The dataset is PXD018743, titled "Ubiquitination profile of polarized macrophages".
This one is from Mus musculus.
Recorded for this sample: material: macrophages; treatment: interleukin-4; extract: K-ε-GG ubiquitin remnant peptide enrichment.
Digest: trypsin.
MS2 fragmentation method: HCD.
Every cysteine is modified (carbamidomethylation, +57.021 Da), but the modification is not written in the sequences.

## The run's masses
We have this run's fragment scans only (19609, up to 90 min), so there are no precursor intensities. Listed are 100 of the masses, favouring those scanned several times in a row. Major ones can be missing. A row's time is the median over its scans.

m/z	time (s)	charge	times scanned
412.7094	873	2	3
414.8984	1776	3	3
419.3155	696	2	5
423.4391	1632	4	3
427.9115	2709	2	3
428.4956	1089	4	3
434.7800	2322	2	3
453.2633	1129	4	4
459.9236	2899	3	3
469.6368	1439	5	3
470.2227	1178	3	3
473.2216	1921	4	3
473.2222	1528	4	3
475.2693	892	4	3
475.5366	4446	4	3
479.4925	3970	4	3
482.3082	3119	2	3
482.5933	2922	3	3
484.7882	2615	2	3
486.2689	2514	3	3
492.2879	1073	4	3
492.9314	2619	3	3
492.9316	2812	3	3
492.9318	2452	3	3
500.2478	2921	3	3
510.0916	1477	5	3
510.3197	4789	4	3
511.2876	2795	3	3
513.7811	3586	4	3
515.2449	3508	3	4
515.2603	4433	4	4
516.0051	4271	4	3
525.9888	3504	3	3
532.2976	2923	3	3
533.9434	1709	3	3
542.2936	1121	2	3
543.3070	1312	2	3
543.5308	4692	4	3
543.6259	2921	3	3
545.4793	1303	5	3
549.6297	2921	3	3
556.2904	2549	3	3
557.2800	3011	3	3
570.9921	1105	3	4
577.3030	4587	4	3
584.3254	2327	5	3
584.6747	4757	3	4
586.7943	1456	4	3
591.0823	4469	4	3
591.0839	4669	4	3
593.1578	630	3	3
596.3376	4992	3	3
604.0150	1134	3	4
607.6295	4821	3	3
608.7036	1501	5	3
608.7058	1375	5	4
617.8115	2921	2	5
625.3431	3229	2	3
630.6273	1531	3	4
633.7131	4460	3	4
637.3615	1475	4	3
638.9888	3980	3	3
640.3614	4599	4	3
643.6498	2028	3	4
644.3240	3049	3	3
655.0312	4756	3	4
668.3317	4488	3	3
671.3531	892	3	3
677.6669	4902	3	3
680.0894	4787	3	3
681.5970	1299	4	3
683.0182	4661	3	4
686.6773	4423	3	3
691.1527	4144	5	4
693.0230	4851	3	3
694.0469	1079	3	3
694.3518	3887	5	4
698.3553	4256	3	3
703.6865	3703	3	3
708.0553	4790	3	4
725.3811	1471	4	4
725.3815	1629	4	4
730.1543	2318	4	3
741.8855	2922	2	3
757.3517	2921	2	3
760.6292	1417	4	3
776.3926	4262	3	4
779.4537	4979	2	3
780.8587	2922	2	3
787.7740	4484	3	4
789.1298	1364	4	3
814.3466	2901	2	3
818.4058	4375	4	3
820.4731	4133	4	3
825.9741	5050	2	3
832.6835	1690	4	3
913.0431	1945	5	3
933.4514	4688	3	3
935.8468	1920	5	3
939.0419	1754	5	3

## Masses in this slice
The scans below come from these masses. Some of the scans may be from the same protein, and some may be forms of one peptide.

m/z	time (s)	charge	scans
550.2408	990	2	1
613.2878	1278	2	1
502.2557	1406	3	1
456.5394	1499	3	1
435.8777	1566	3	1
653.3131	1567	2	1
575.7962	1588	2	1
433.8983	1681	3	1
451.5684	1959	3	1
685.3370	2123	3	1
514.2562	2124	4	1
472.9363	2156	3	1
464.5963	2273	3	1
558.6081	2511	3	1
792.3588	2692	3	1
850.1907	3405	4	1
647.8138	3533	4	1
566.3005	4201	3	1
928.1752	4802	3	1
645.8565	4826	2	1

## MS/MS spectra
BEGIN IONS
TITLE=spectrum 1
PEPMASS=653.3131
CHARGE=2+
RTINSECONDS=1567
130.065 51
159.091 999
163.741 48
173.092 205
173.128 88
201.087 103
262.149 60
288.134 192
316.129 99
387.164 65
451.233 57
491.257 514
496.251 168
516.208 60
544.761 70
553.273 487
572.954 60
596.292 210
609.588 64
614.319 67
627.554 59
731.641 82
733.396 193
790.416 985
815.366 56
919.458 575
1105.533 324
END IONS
Peak annotations: 159.091: imm. W, 790.416: y7, 919.458: y8, 491.257: y5, 553.273: y9^2, 1105.533: y9, 173.092: a2, 733.396: y6, 288.134: int EW-28, 201.087: b2, 316.129: int EW, 544.761: y9-17^2, 387.164: b3, 516.208: b4, 262.149: y2, 815.366: b6
Rank 1: AEWEGK(gg)GTASR (firm)
Protein: WD repeat-containing protein 26 (Wdr26, Q8C6G8)

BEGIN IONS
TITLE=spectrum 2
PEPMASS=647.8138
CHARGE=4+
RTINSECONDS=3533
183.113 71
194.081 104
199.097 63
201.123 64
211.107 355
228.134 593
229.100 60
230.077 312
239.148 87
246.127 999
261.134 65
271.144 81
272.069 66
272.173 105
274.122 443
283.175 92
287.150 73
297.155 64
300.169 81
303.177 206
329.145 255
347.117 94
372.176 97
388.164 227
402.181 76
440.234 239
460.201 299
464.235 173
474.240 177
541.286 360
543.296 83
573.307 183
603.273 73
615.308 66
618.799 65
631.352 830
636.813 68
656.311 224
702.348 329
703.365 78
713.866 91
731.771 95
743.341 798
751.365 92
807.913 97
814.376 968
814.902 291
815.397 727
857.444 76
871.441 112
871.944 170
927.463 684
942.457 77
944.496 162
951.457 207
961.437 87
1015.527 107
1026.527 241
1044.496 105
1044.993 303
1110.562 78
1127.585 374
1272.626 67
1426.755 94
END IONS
Peak annotations: 246.127: int CL-28, 814.376: y7, 743.341: y6, 927.463: y8, 228.134: b2, 274.122: int CL, 1127.585: y10, 541.286: y4, 211.107: b2-17, 460.201: int CLW, 814.902: y14^2, 1026.527: y9, 440.234: y3, 388.164: b3, 656.311: y5, 951.457: y16^2, 303.177: y2, 464.235: y8^2, 871.944: y15^2 iso1, 871.441: y15^2, 272.173: int LW-28, 1044.496: y17^2, 372.176: y6^2, 1426.755: y12, 347.117: int WC, 713.866: y12^2, 271.144: y4^2, 300.169: int LW, 1110.562: y10-17, 942.457: y16-18^2, 402.181: int QCL, 183.113: int LS-18, 201.123: int LS
Rank 1: VQCLWCLSDGK(gg)TVLASDTHQR (firm)
Protein: WD repeat-containing protein 26 (Wdr26, Q8C6G8)

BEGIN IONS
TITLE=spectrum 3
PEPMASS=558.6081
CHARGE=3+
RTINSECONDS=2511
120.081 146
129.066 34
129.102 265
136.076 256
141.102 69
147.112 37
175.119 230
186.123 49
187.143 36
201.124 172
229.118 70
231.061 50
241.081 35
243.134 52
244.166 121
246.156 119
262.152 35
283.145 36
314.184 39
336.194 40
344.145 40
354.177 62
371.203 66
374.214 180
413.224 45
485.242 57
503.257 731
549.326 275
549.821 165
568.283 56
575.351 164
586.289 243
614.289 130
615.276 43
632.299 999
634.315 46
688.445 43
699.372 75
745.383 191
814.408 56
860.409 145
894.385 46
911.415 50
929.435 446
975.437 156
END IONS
Peak annotations: 632.299: y5, 503.257: y4, 929.435: b8, 586.289: b5, 175.119: y1, 745.383: y6, 374.214: y3, 201.124: int LD-28, 975.437: y8, 860.409: y7, 614.289: y5-18, 246.156: y2, 699.372: b6, 229.118: int LD, 371.203: b2, 354.177: b2-17, 485.242: b4, 814.408: b7, 568.283: b5-18, 243.134: int LE, 911.415: b8-18, 231.061: int DD, 615.276: y5-17, 344.145: int LDD
Rank 1: K(gg)QGGTLDDLEEQAR (firm)
Protein: Inhibitor of nuclear factor kappa-B kinase subunit beta (Ikbkb, O88351)

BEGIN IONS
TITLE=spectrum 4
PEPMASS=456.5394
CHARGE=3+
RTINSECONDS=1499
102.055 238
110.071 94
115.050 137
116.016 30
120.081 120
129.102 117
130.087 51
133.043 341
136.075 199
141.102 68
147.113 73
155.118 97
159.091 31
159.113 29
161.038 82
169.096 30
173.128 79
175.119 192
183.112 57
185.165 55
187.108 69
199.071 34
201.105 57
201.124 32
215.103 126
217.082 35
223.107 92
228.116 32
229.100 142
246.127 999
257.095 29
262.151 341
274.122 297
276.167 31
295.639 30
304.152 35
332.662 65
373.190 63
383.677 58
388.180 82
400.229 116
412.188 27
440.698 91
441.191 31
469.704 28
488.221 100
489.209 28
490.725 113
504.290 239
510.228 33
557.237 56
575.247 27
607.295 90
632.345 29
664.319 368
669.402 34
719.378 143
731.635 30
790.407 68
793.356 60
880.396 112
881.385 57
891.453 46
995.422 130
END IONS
Peak annotations: 246.127: a2, 664.319: y4, 133.043: a1, 262.151: y2, 274.122: b2, 504.290: y3, 102.055: imm. E, 175.119: y1, 995.422: y7, 215.103: int VD, 880.396: y6, 488.221: b4, 440.698: y6^2, 388.180: y5-18^2, 187.108: int VD-28, 332.662: y4^2, 373.190: b3, 793.356: y5, 557.237: b5-18, 217.082: int SE, 199.071: int SE-18, 489.209: y7-18^2, 575.247: b5
Rank 1: CIVDSECK(gg)SR (firm)
Protein: Short transient receptor potential channel 4-associated protein (Trpc4ap, Q9JLV2)

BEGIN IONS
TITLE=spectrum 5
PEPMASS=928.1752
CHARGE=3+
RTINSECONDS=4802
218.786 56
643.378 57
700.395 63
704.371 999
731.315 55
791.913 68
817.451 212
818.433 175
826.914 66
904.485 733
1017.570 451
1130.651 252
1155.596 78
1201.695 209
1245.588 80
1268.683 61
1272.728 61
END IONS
Peak annotations: 704.371: y6, 904.485: y8, 1017.570: y9, 1130.651: y10, 817.451: y7, 1201.695: y11, 1155.596: b11, 700.395: b6, 1268.683: b12, 1272.728: y12, 643.378: b5
Rank 1: K(gg)SLSLGPSAAEINQAALLSIPGFVER (good)
Protein: Short transient receptor potential channel 4-associated protein (Trpc4ap, Q9JLV2)

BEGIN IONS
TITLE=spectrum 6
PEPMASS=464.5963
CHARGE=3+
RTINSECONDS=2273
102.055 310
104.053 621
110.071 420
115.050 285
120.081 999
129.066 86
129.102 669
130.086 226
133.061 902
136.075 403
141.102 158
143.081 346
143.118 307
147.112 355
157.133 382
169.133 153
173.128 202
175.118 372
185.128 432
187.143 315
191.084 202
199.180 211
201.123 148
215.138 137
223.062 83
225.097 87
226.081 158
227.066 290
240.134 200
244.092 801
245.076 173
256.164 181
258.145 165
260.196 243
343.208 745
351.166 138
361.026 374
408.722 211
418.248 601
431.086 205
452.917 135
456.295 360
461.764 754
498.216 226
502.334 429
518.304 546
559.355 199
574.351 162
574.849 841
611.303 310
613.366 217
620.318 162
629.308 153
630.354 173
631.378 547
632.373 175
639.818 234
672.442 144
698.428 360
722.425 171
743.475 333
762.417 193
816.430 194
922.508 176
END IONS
Peak annotations: 574.849: y9^2, 244.092: b2, 461.764: y7^2, 343.208: y3, 418.248: y6^2, 518.304: y8^2, 110.071: imm. H, 175.118: y1, 698.428: y5, 456.295: y4, 227.066: b2-17, 922.508: y7, 630.354: y10-17^2, 226.081: b2-18
Rank 1: DQLLSHK(gg)LPAR (firm)
Protein: E3 ubiquitin-protein ligase listerin (Ltn1, Q6A009)

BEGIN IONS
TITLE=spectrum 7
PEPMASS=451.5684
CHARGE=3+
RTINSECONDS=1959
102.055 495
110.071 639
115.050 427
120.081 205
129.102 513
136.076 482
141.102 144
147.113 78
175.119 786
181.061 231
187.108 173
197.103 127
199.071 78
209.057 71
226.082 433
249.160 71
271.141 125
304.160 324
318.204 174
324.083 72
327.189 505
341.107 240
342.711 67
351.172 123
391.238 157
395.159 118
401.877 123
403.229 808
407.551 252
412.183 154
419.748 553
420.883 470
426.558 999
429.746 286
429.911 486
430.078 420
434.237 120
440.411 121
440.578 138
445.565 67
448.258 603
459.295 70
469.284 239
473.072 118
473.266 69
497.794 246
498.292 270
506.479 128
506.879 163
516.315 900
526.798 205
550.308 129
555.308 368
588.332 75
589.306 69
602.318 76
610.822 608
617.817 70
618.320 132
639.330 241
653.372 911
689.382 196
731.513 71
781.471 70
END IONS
Peak annotations: 653.372: y5, 516.315: y4, 403.229: y3, 175.119: y1, 110.071: imm. H, 448.258: y6^2, 327.189: y5^2, 102.055: a1, 226.082: b2-18, 555.308: y8^2, 304.160: y2, 498.292: y7^2 iso1, 497.794: y7^2, 341.107: b3-18, 445.565: p-18^3
Rank 1: ENDVK(gg)HLVER (firm)
Protein: Inhibitor of nuclear factor kappa-B kinase subunit beta (Ikbkb, O88351)

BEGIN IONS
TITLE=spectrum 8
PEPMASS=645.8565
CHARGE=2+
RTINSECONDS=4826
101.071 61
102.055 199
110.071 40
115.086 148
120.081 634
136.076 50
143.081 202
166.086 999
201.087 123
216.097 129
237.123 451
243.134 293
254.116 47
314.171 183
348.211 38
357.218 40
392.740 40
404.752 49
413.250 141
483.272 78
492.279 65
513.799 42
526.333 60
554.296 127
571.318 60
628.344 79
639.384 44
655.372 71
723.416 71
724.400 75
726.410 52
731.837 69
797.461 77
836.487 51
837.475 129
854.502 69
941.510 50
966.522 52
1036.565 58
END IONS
Peak annotations: 166.086: y1, 120.081: imm. F, 237.123: y2, 101.071: imm. Q, 1036.565: b9-18, 941.510: b8
Rank 1: TPLLWTQTLAF (fair)
Protein: Cadherin 16 (Cdh16, A0A1D5RMK0), if the peptide is right

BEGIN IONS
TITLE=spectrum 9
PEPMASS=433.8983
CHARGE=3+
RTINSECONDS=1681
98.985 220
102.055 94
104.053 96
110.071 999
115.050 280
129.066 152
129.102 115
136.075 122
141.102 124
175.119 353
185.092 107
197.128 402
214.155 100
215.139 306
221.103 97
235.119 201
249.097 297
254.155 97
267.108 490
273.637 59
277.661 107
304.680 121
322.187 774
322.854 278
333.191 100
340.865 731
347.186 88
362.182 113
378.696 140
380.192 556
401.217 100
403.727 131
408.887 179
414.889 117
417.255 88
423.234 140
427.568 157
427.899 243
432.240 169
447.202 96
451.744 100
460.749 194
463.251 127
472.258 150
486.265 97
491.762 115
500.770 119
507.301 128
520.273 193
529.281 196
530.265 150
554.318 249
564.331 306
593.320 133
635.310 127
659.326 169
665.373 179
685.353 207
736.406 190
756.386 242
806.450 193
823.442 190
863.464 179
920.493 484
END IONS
Peak annotations: 110.071: imm. H, 322.187: y2, 380.192: b3, 267.108: int EH, 920.493: y7, 175.119: y1, 215.139: a2, 564.331: y3, 249.097: int EH-18, 427.899: p-18^3, 235.119: int HP, 529.281: y8^2, 460.749: y7^2, 520.273: y8-18^2, 823.442: y6, 736.406: y5, 665.373: y4, 635.310: b6, 362.182: b3-18, 185.092: int PS, 333.191: y4^2, 451.744: y7-18^2, 102.055: imm. E, 273.637: b5-18^2
Rank 1: LEHPSATK(gg)FR (firm)
Protein: WD repeat-containing protein 26 (Wdr26, Q8C6G8)

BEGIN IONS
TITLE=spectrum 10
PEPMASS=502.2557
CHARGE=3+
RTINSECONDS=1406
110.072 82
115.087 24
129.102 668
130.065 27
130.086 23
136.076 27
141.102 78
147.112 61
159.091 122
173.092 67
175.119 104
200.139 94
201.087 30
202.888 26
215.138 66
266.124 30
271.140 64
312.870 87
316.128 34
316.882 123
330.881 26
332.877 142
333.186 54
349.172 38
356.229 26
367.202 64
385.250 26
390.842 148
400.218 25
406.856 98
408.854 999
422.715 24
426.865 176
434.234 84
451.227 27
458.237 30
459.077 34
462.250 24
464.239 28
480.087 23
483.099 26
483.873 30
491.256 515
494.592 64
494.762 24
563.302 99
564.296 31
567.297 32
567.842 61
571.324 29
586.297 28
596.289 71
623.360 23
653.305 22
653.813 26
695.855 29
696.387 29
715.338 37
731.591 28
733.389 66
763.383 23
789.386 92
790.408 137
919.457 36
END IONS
Compared with scan 1, this peptide measures about 199.13 Da heavier. Recurring here: scan 1's y5, y6, y7 and y8. Shifted by that mass: that scan's b2 to 400.218 (b4 here), b3 to 586.297 (b5 here), b4 to 715.338 (b6 here).
Peak annotations: 491.256: y5, 790.408: y7, 159.091: imm. W, 175.119: y1, 200.139: b2, 434.234: y4, 733.389: y6, 367.202: y6^2, 333.186: y3, 349.172: b6-18^2, 715.338: b6, 919.457: y8, 458.237: int GK(gg)GT, 586.297: b5, 451.227: y8-18^2, 400.218: b4, 653.305: y11^2
Rank 1: AKAEWEGK(gg)GTASR (firm)
Protein: WD repeat-containing protein 26 (Wdr26, Q8C6G8)

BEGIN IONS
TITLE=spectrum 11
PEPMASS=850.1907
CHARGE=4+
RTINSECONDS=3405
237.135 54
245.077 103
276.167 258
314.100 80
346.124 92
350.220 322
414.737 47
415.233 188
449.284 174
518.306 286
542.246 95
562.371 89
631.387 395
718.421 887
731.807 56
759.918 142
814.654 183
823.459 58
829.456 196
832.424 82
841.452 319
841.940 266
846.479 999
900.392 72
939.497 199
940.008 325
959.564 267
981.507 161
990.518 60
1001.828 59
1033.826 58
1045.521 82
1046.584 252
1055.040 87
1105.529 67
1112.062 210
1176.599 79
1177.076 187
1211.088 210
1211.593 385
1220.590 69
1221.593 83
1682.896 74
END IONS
Peak annotations: 846.479: y6, 718.421: y5, 631.387: y4, 1211.593: b22-17^2, 350.220: b3, 841.452: b15^2, 518.306: y3, 959.564: y7, 276.167: y2, 1046.584: y8, 1112.062: b20^2, 1211.088: b22-18^2, 939.497: b17^2, 829.456: y6-17, 415.233: y6-17^2, 449.284: b4, 981.507: b18-17^2, 759.918: b14^2, 245.077: int ED, 542.246: int PVTED, 346.124: int TED, 562.371: b5, 832.424: b15-18^2, 1176.599: b21^2, 823.459: b7, 237.135: int VH, 414.737: y6-18^2
Rank 1: LVHVLNM(ox)VTGTVHTYPVTEDESLQSLK(gg)TR (firm)
Protein: Inhibitor of nuclear factor kappa-B kinase subunit beta (Ikbkb, O88351)

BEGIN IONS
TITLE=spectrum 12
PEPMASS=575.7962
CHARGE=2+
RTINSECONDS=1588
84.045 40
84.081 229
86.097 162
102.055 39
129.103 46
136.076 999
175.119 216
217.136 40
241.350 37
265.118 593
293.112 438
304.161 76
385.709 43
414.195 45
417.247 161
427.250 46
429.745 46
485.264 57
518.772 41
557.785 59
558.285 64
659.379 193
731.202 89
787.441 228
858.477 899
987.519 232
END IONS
Peak annotations: 136.076: imm. Y, 858.477: y6, 265.118: a2, 293.112: b2, 987.519: y7, 787.441: y5, 175.119: y1, 659.379: y4, 86.097: imm. L/I, 417.247: y3, 304.161: y2, 485.264: y7-18^2, 429.745: y6^2, 385.709: y5-17^2, 84.045: imm. E-18, 102.055: imm. E
Rank 1: YEAQK(gg)LER (firm)
Protein: Cytosolic acyl coenzyme A thioester hydrolase (Acot7, Q91V12)

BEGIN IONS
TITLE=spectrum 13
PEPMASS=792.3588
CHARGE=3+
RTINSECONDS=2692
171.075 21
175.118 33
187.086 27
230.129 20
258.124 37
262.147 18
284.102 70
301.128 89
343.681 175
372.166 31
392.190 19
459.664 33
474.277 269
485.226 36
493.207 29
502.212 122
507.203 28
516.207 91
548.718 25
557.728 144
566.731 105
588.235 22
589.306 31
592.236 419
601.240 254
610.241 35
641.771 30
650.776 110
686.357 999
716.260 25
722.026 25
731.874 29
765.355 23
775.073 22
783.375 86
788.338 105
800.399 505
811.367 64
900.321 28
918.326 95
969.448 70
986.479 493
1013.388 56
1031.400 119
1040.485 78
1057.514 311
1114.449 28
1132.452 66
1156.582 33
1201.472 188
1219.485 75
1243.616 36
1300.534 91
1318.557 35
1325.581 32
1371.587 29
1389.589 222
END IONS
Peak annotations: 686.357: y5, 800.399: y6, 986.479: y7, 1057.514: y8, 474.277: y3, 601.240: b11-18^2, 1389.589: b13, 1201.472: b11-18, 343.681: y5^2, 557.728: b10-18^2, 1031.400: b9, 650.776: b12-18^2, 788.338: b14^2, 566.731: b10^2, 918.326: b8, 516.207: b9^2, 1300.534: b12-18, 301.128: int WN, 783.375: y6-17, 1040.485: y8-17, 1219.485: b11, 969.448: y7-17, 1132.452: b10, 1013.388: b9-18, 258.124: int AW, 1243.616: y10, 485.226: y7-17^2, 1318.557: b12, 610.241: b11^2, 459.664: b8^2, 175.118: y1, 1156.582: y9, 372.166: int AWN, 589.306: y4, 1371.587: b13-18, 1114.449: b10-18, 507.203: b9-18^2, 716.260: b6, 171.075: b2-64, 230.129: int AW-28, 392.190: y6-17^2
Rank 1: M(ox)SQSHEDSLTSVAWNPDGK(gg)R (firm)
Protein: WD repeat-containing protein 26 (Wdr26, Q8C6G8)

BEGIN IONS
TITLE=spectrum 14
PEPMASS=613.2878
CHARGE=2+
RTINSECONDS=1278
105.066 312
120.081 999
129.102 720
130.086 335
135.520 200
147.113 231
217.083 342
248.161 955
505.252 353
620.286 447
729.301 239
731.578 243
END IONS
Peak annotations: 120.081: imm. F, 248.161: y2, 129.102: y1-18, 620.286: y5, 505.252: y7^2, 217.083: b2, 130.086: y1-17, 147.113: y1
Rank 1: TDFK(gg)EQDTK (firm)
Protein: E3 ubiquitin-protein ligase listerin (Ltn1, Q6A009)

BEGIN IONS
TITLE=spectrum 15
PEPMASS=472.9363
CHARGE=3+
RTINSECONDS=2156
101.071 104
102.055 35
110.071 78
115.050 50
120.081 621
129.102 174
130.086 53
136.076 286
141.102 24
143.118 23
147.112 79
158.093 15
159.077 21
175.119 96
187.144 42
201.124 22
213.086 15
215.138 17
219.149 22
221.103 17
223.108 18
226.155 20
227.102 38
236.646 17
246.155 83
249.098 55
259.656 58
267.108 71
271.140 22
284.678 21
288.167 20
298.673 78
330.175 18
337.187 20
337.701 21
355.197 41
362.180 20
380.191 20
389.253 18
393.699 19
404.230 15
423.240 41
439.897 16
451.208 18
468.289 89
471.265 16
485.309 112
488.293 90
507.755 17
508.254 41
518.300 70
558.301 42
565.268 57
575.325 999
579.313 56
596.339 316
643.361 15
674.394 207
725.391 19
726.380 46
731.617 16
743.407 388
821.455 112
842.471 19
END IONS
Peak annotations: 575.325: y4, 120.081: imm. F, 743.407: b6, 596.339: b5, 674.394: y5, 821.455: y6, 101.071: imm. Q, 175.119: y1, 488.293: y3, 246.155: y2, 298.673: b5^2, 579.313: b5-17, 726.380: b6-17, 558.301: y4-17, 355.197: b3, 227.102: int PE, 102.055: imm. E, 337.701: y5^2, 288.167: y4^2, 337.187: b3-18, 226.155: b2, 842.471: b7, 725.391: b6-18, 330.175: int SK(gg), 471.265: y3-17, 158.093: y1-17
Rank 1: KPELQFVSK(gg)AR (firm)
Protein: BTB/POZ domain-containing protein 3 (Btbd3, P58545)

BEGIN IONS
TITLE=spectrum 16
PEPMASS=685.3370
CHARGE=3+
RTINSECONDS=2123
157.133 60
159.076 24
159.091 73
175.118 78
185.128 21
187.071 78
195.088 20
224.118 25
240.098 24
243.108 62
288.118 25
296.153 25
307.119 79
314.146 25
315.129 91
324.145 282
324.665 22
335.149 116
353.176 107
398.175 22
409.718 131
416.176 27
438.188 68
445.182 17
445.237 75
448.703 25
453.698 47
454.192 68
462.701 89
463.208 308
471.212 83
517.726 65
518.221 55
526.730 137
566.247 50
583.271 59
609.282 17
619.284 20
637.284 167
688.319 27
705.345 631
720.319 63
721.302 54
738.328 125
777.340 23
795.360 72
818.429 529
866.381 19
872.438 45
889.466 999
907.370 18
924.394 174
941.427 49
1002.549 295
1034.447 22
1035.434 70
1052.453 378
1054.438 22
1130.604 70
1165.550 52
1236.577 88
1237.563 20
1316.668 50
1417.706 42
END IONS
Peak annotations: 889.466: y6, 705.345: y4, 818.429: y5, 1052.453: b9, 463.208: y3, 1002.549: y7, 324.145: b2, 924.394: b8, 637.284: b5, 526.730: b9^2, 409.718: y5^2, 738.328: b6, 335.149: y2, 353.176: y4^2, 315.129: int GEQ, 462.701: b8^2, 1236.577: b11, 187.071: int GE, 175.118: y1, 445.237: y6^2, 159.091: imm. W, 795.360: b7, 1130.604: y8, 1035.434: b9-17, 438.188: b3, 454.192: b8-17^2, 517.726: b9-18^2, 720.319: b6-18, 243.108: int NQ, 157.133: int IA-28, 583.271: b10^2, 518.221: b9-17^2, 721.302: b6-17, 566.247: b4, 1316.668: y10, 453.698: b8-18^2, 872.438: y6-17, 416.176: int TGEQ, 688.319: y4-17, 288.118: int TGE, 296.153: a2, 314.146: int NQA, 159.076: int TG, 777.340: b7-18, 398.175: b7^2, 1034.447: b9-18, 185.128: int IA, 907.370: b8-17
Rank 1: WHNQATGEQIAIK(gg)QCR (firm)
Protein: Inhibitor of nuclear factor kappa-B kinase subunit beta (Ikbkb, O88351)

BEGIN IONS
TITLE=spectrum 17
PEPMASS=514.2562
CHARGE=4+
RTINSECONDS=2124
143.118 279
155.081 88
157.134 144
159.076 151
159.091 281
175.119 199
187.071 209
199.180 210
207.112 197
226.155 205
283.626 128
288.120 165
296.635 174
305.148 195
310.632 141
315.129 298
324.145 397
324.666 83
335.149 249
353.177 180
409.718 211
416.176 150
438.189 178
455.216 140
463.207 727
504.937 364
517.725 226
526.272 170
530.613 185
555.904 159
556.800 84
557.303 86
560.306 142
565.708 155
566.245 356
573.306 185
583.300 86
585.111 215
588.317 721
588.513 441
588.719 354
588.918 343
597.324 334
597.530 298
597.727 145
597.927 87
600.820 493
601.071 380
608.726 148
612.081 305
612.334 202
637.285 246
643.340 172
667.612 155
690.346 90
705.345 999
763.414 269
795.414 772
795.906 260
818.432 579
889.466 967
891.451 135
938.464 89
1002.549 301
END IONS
Same neutral mass as scan 16, in a different charge state and at about the same time. Shared peaks include scan 16's y2, y3, y4, y4^2, y5, y5^2, y6 and y7.
Peak annotations: 705.345: y4, 889.466: y6, 463.207: y3, 818.432: y5, 324.145: b2, 566.245: b4, 1002.549: y7, 315.129: int GEQ, 159.091: imm. W, 335.149: y2, 637.285: b5, 517.725: b9-18^2, 409.718: y5^2, 175.119: y1, 353.177: y4^2, 438.189: b3, 288.120: int TGE, 416.176: int TGEQ, 310.632: b5-17^2, 283.626: b4^2
Rank 1: WHNQATGEQIAIK(gg)QCR (firm)
Protein: Inhibitor of nuclear factor kappa-B kinase subunit beta (Ikbkb, O88351)

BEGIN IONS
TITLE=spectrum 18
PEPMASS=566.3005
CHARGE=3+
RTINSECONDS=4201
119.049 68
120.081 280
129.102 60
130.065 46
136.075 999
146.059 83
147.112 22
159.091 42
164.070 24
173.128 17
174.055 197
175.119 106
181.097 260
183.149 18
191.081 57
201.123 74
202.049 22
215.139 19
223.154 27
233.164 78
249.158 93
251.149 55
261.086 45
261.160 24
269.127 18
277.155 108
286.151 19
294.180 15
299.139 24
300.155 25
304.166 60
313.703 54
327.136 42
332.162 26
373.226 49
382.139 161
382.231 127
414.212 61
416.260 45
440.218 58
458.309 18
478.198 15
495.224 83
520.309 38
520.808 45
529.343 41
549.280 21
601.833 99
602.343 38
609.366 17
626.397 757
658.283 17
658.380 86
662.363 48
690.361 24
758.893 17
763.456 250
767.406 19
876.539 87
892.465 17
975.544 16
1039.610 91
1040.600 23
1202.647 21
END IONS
Peak annotations: 136.075: imm. Y, 626.397: y5, 763.456: y6, 382.139: b2, 382.231: y6^2, 277.155: int LY, 175.119: y1, 601.833: y9^2, 249.158: int LY-28, 1039.610: y8, 876.539: y7, 658.380: y10^2, 495.224: b3, 414.212: int YLH, 304.166: int W(diox)L-28, 440.218: int LYY, 251.149: int LH, 313.703: y5^2, 416.260: y3, 520.808: y8^2 iso1, 159.091: imm. W, 529.343: y4, 520.309: y8^2, 223.154: int LH-28, 332.162: int W(diox)L, 1202.647: y9, 767.406: y11^2, 286.151: y2-17, 609.366: y5-17, 658.283: b4, 758.893: y11-17^2
Rank 1: YW(diox)LYYLHPILQR (good)
Protein: Beta-1,4-galactosyltransferase 1 (B4galt1, P15535)

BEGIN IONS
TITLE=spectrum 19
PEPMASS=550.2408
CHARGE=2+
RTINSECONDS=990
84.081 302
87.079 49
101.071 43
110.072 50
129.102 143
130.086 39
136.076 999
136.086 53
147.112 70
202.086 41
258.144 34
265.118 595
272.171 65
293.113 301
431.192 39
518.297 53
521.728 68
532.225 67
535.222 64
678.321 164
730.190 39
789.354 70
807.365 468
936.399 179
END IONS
Peak annotations: 136.076: imm. Y, 265.118: a2, 807.365: y5, 84.081: imm. K-17, 293.113: b2, 936.399: y6, 678.321: y4, 129.102: y1-18, 147.112: y1, 789.354: y5-18, 518.297: y3, 130.086: y1-17, 258.144: y2-18
Rank 1: YEECK(gg)EK (firm)
Protein: Eukaryotic peptide chain release factor GTP-binding subunit ERF3A (Gspt1, Q8R050) (or a close relative)

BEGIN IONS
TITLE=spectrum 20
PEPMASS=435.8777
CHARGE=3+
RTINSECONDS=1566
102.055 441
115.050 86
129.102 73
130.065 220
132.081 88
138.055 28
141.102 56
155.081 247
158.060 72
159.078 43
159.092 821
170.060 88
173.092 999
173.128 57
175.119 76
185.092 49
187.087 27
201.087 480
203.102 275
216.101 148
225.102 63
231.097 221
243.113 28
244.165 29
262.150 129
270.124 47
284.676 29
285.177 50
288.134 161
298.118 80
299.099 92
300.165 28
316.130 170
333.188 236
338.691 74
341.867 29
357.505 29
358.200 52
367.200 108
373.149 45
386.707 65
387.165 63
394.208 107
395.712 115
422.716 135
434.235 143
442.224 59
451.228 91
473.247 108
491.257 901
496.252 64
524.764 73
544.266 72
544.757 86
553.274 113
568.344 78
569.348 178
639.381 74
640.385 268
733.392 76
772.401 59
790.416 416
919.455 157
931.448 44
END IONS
Same neutral mass as scan 1, in a different charge state and at about the same time. The peaks in common include that scan's b2, b3, y2, y5, y6, y7, y8 and y9^2.
Peak annotations: 173.092: a2, 491.257: y5, 159.092: imm. W, 201.087: b2, 102.055: imm. E, 790.416: y7, 333.188: y3, 316.130: int EW, 288.134: int EW-28, 919.455: y8, 434.235: y4, 262.150: y2, 395.712: y7^2, 553.274: y9^2, 473.247: y5-18, 367.200: y6^2, 451.228: y8-18^2, 544.757: y9-17^2, 298.118: int EW-18, 175.119: y1, 733.392: y6, 544.266: y9-18^2, 386.707: y7-18^2, 387.165: b3, 772.401: y7-18, 358.200: y6-18^2, 373.149: int WEG, 159.078: int GT, 300.165: int GK(gg)
Rank 1: AEWEGK(gg)GTASR (firm)
Protein: WD repeat-containing protein 26 (Wdr26, Q8C6G8)

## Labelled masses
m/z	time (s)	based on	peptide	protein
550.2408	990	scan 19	YEECK(gg)EK	Gspt1 (or a close relative)
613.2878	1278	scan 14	TDFK(gg)EQDTK	Ltn1
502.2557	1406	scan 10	AKAEWEGK(gg)GTASR	Wdr26
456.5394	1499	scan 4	CIVDSECK(gg)SR	Trpc4ap
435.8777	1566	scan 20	AEWEGK(gg)GTASR	Wdr26
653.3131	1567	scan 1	AEWEGK(gg)GTASR	Wdr26
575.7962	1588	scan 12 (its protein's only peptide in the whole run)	YEAQK(gg)LER	Acot7 (rests on one peptide)
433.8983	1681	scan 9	LEHPSATK(gg)FR	Wdr26
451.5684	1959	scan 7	ENDVK(gg)HLVER	Ikbkb
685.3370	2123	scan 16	WHNQATGEQIAIK(gg)QCR	Ikbkb
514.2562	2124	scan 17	WHNQATGEQIAIK(gg)QCR	Ikbkb
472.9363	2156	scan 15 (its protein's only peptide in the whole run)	KPELQFVSK(gg)AR	Btbd3 (rests on one peptide)
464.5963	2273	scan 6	DQLLSHK(gg)LPAR	Ltn1
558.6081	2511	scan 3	K(gg)QGGTLDDLEEQAR	Ikbkb
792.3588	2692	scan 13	M(ox)SQSHEDSLTSVAWNPDGK(gg)R	Wdr26
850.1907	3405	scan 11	LVHVLNM(ox)VTGTVHTYPVTEDESLQSLK(gg)TR	Ikbkb
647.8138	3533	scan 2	VQCLWCLSDGK(gg)TVLASDTHQR	Wdr26
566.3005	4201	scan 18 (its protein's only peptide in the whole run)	YW(diox)LYYLHPILQR	B4galt1 (rests on one peptide)
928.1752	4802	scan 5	K(gg)SLSLGPSAAEINQAALLSIPGFVER	Trpc4ap
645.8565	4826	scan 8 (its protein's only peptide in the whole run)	TPLLWTQTLAF (uncertain)	Cdh16, if the peptide is right (rests on one peptide)

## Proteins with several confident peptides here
- Scans 1, 2, 9, 10, 13 and 20: 5 peptides of WD repeat-containing protein 26 (Wdr26, Q8C6G8). These scans cover residues 135-144, 247-259, 421-440 and 468-488 of its 641 residues.
- Scans 3, 7, 11, 16 and 17: 4 peptides of Inhibitor of nuclear factor kappa-B kinase subunit beta (Ikbkb, O88351). These scans cover residues 32-47, 311-339, 527-536 and 555-568 of its 757 residues.
- Scans 4 and 5: 2 peptides of Short transient receptor potential channel 4-associated protein (Trpc4ap, Q9JLV2). These scans cover residues 275-300 and 567-576 of its 797 residues.
- Scans 6 and 14: 2 peptides of E3 ubiquitin-protein ligase listerin (Ltn1, Q6A009). These scans cover residues 983-991 and 1357-1367 of its 1767 residues.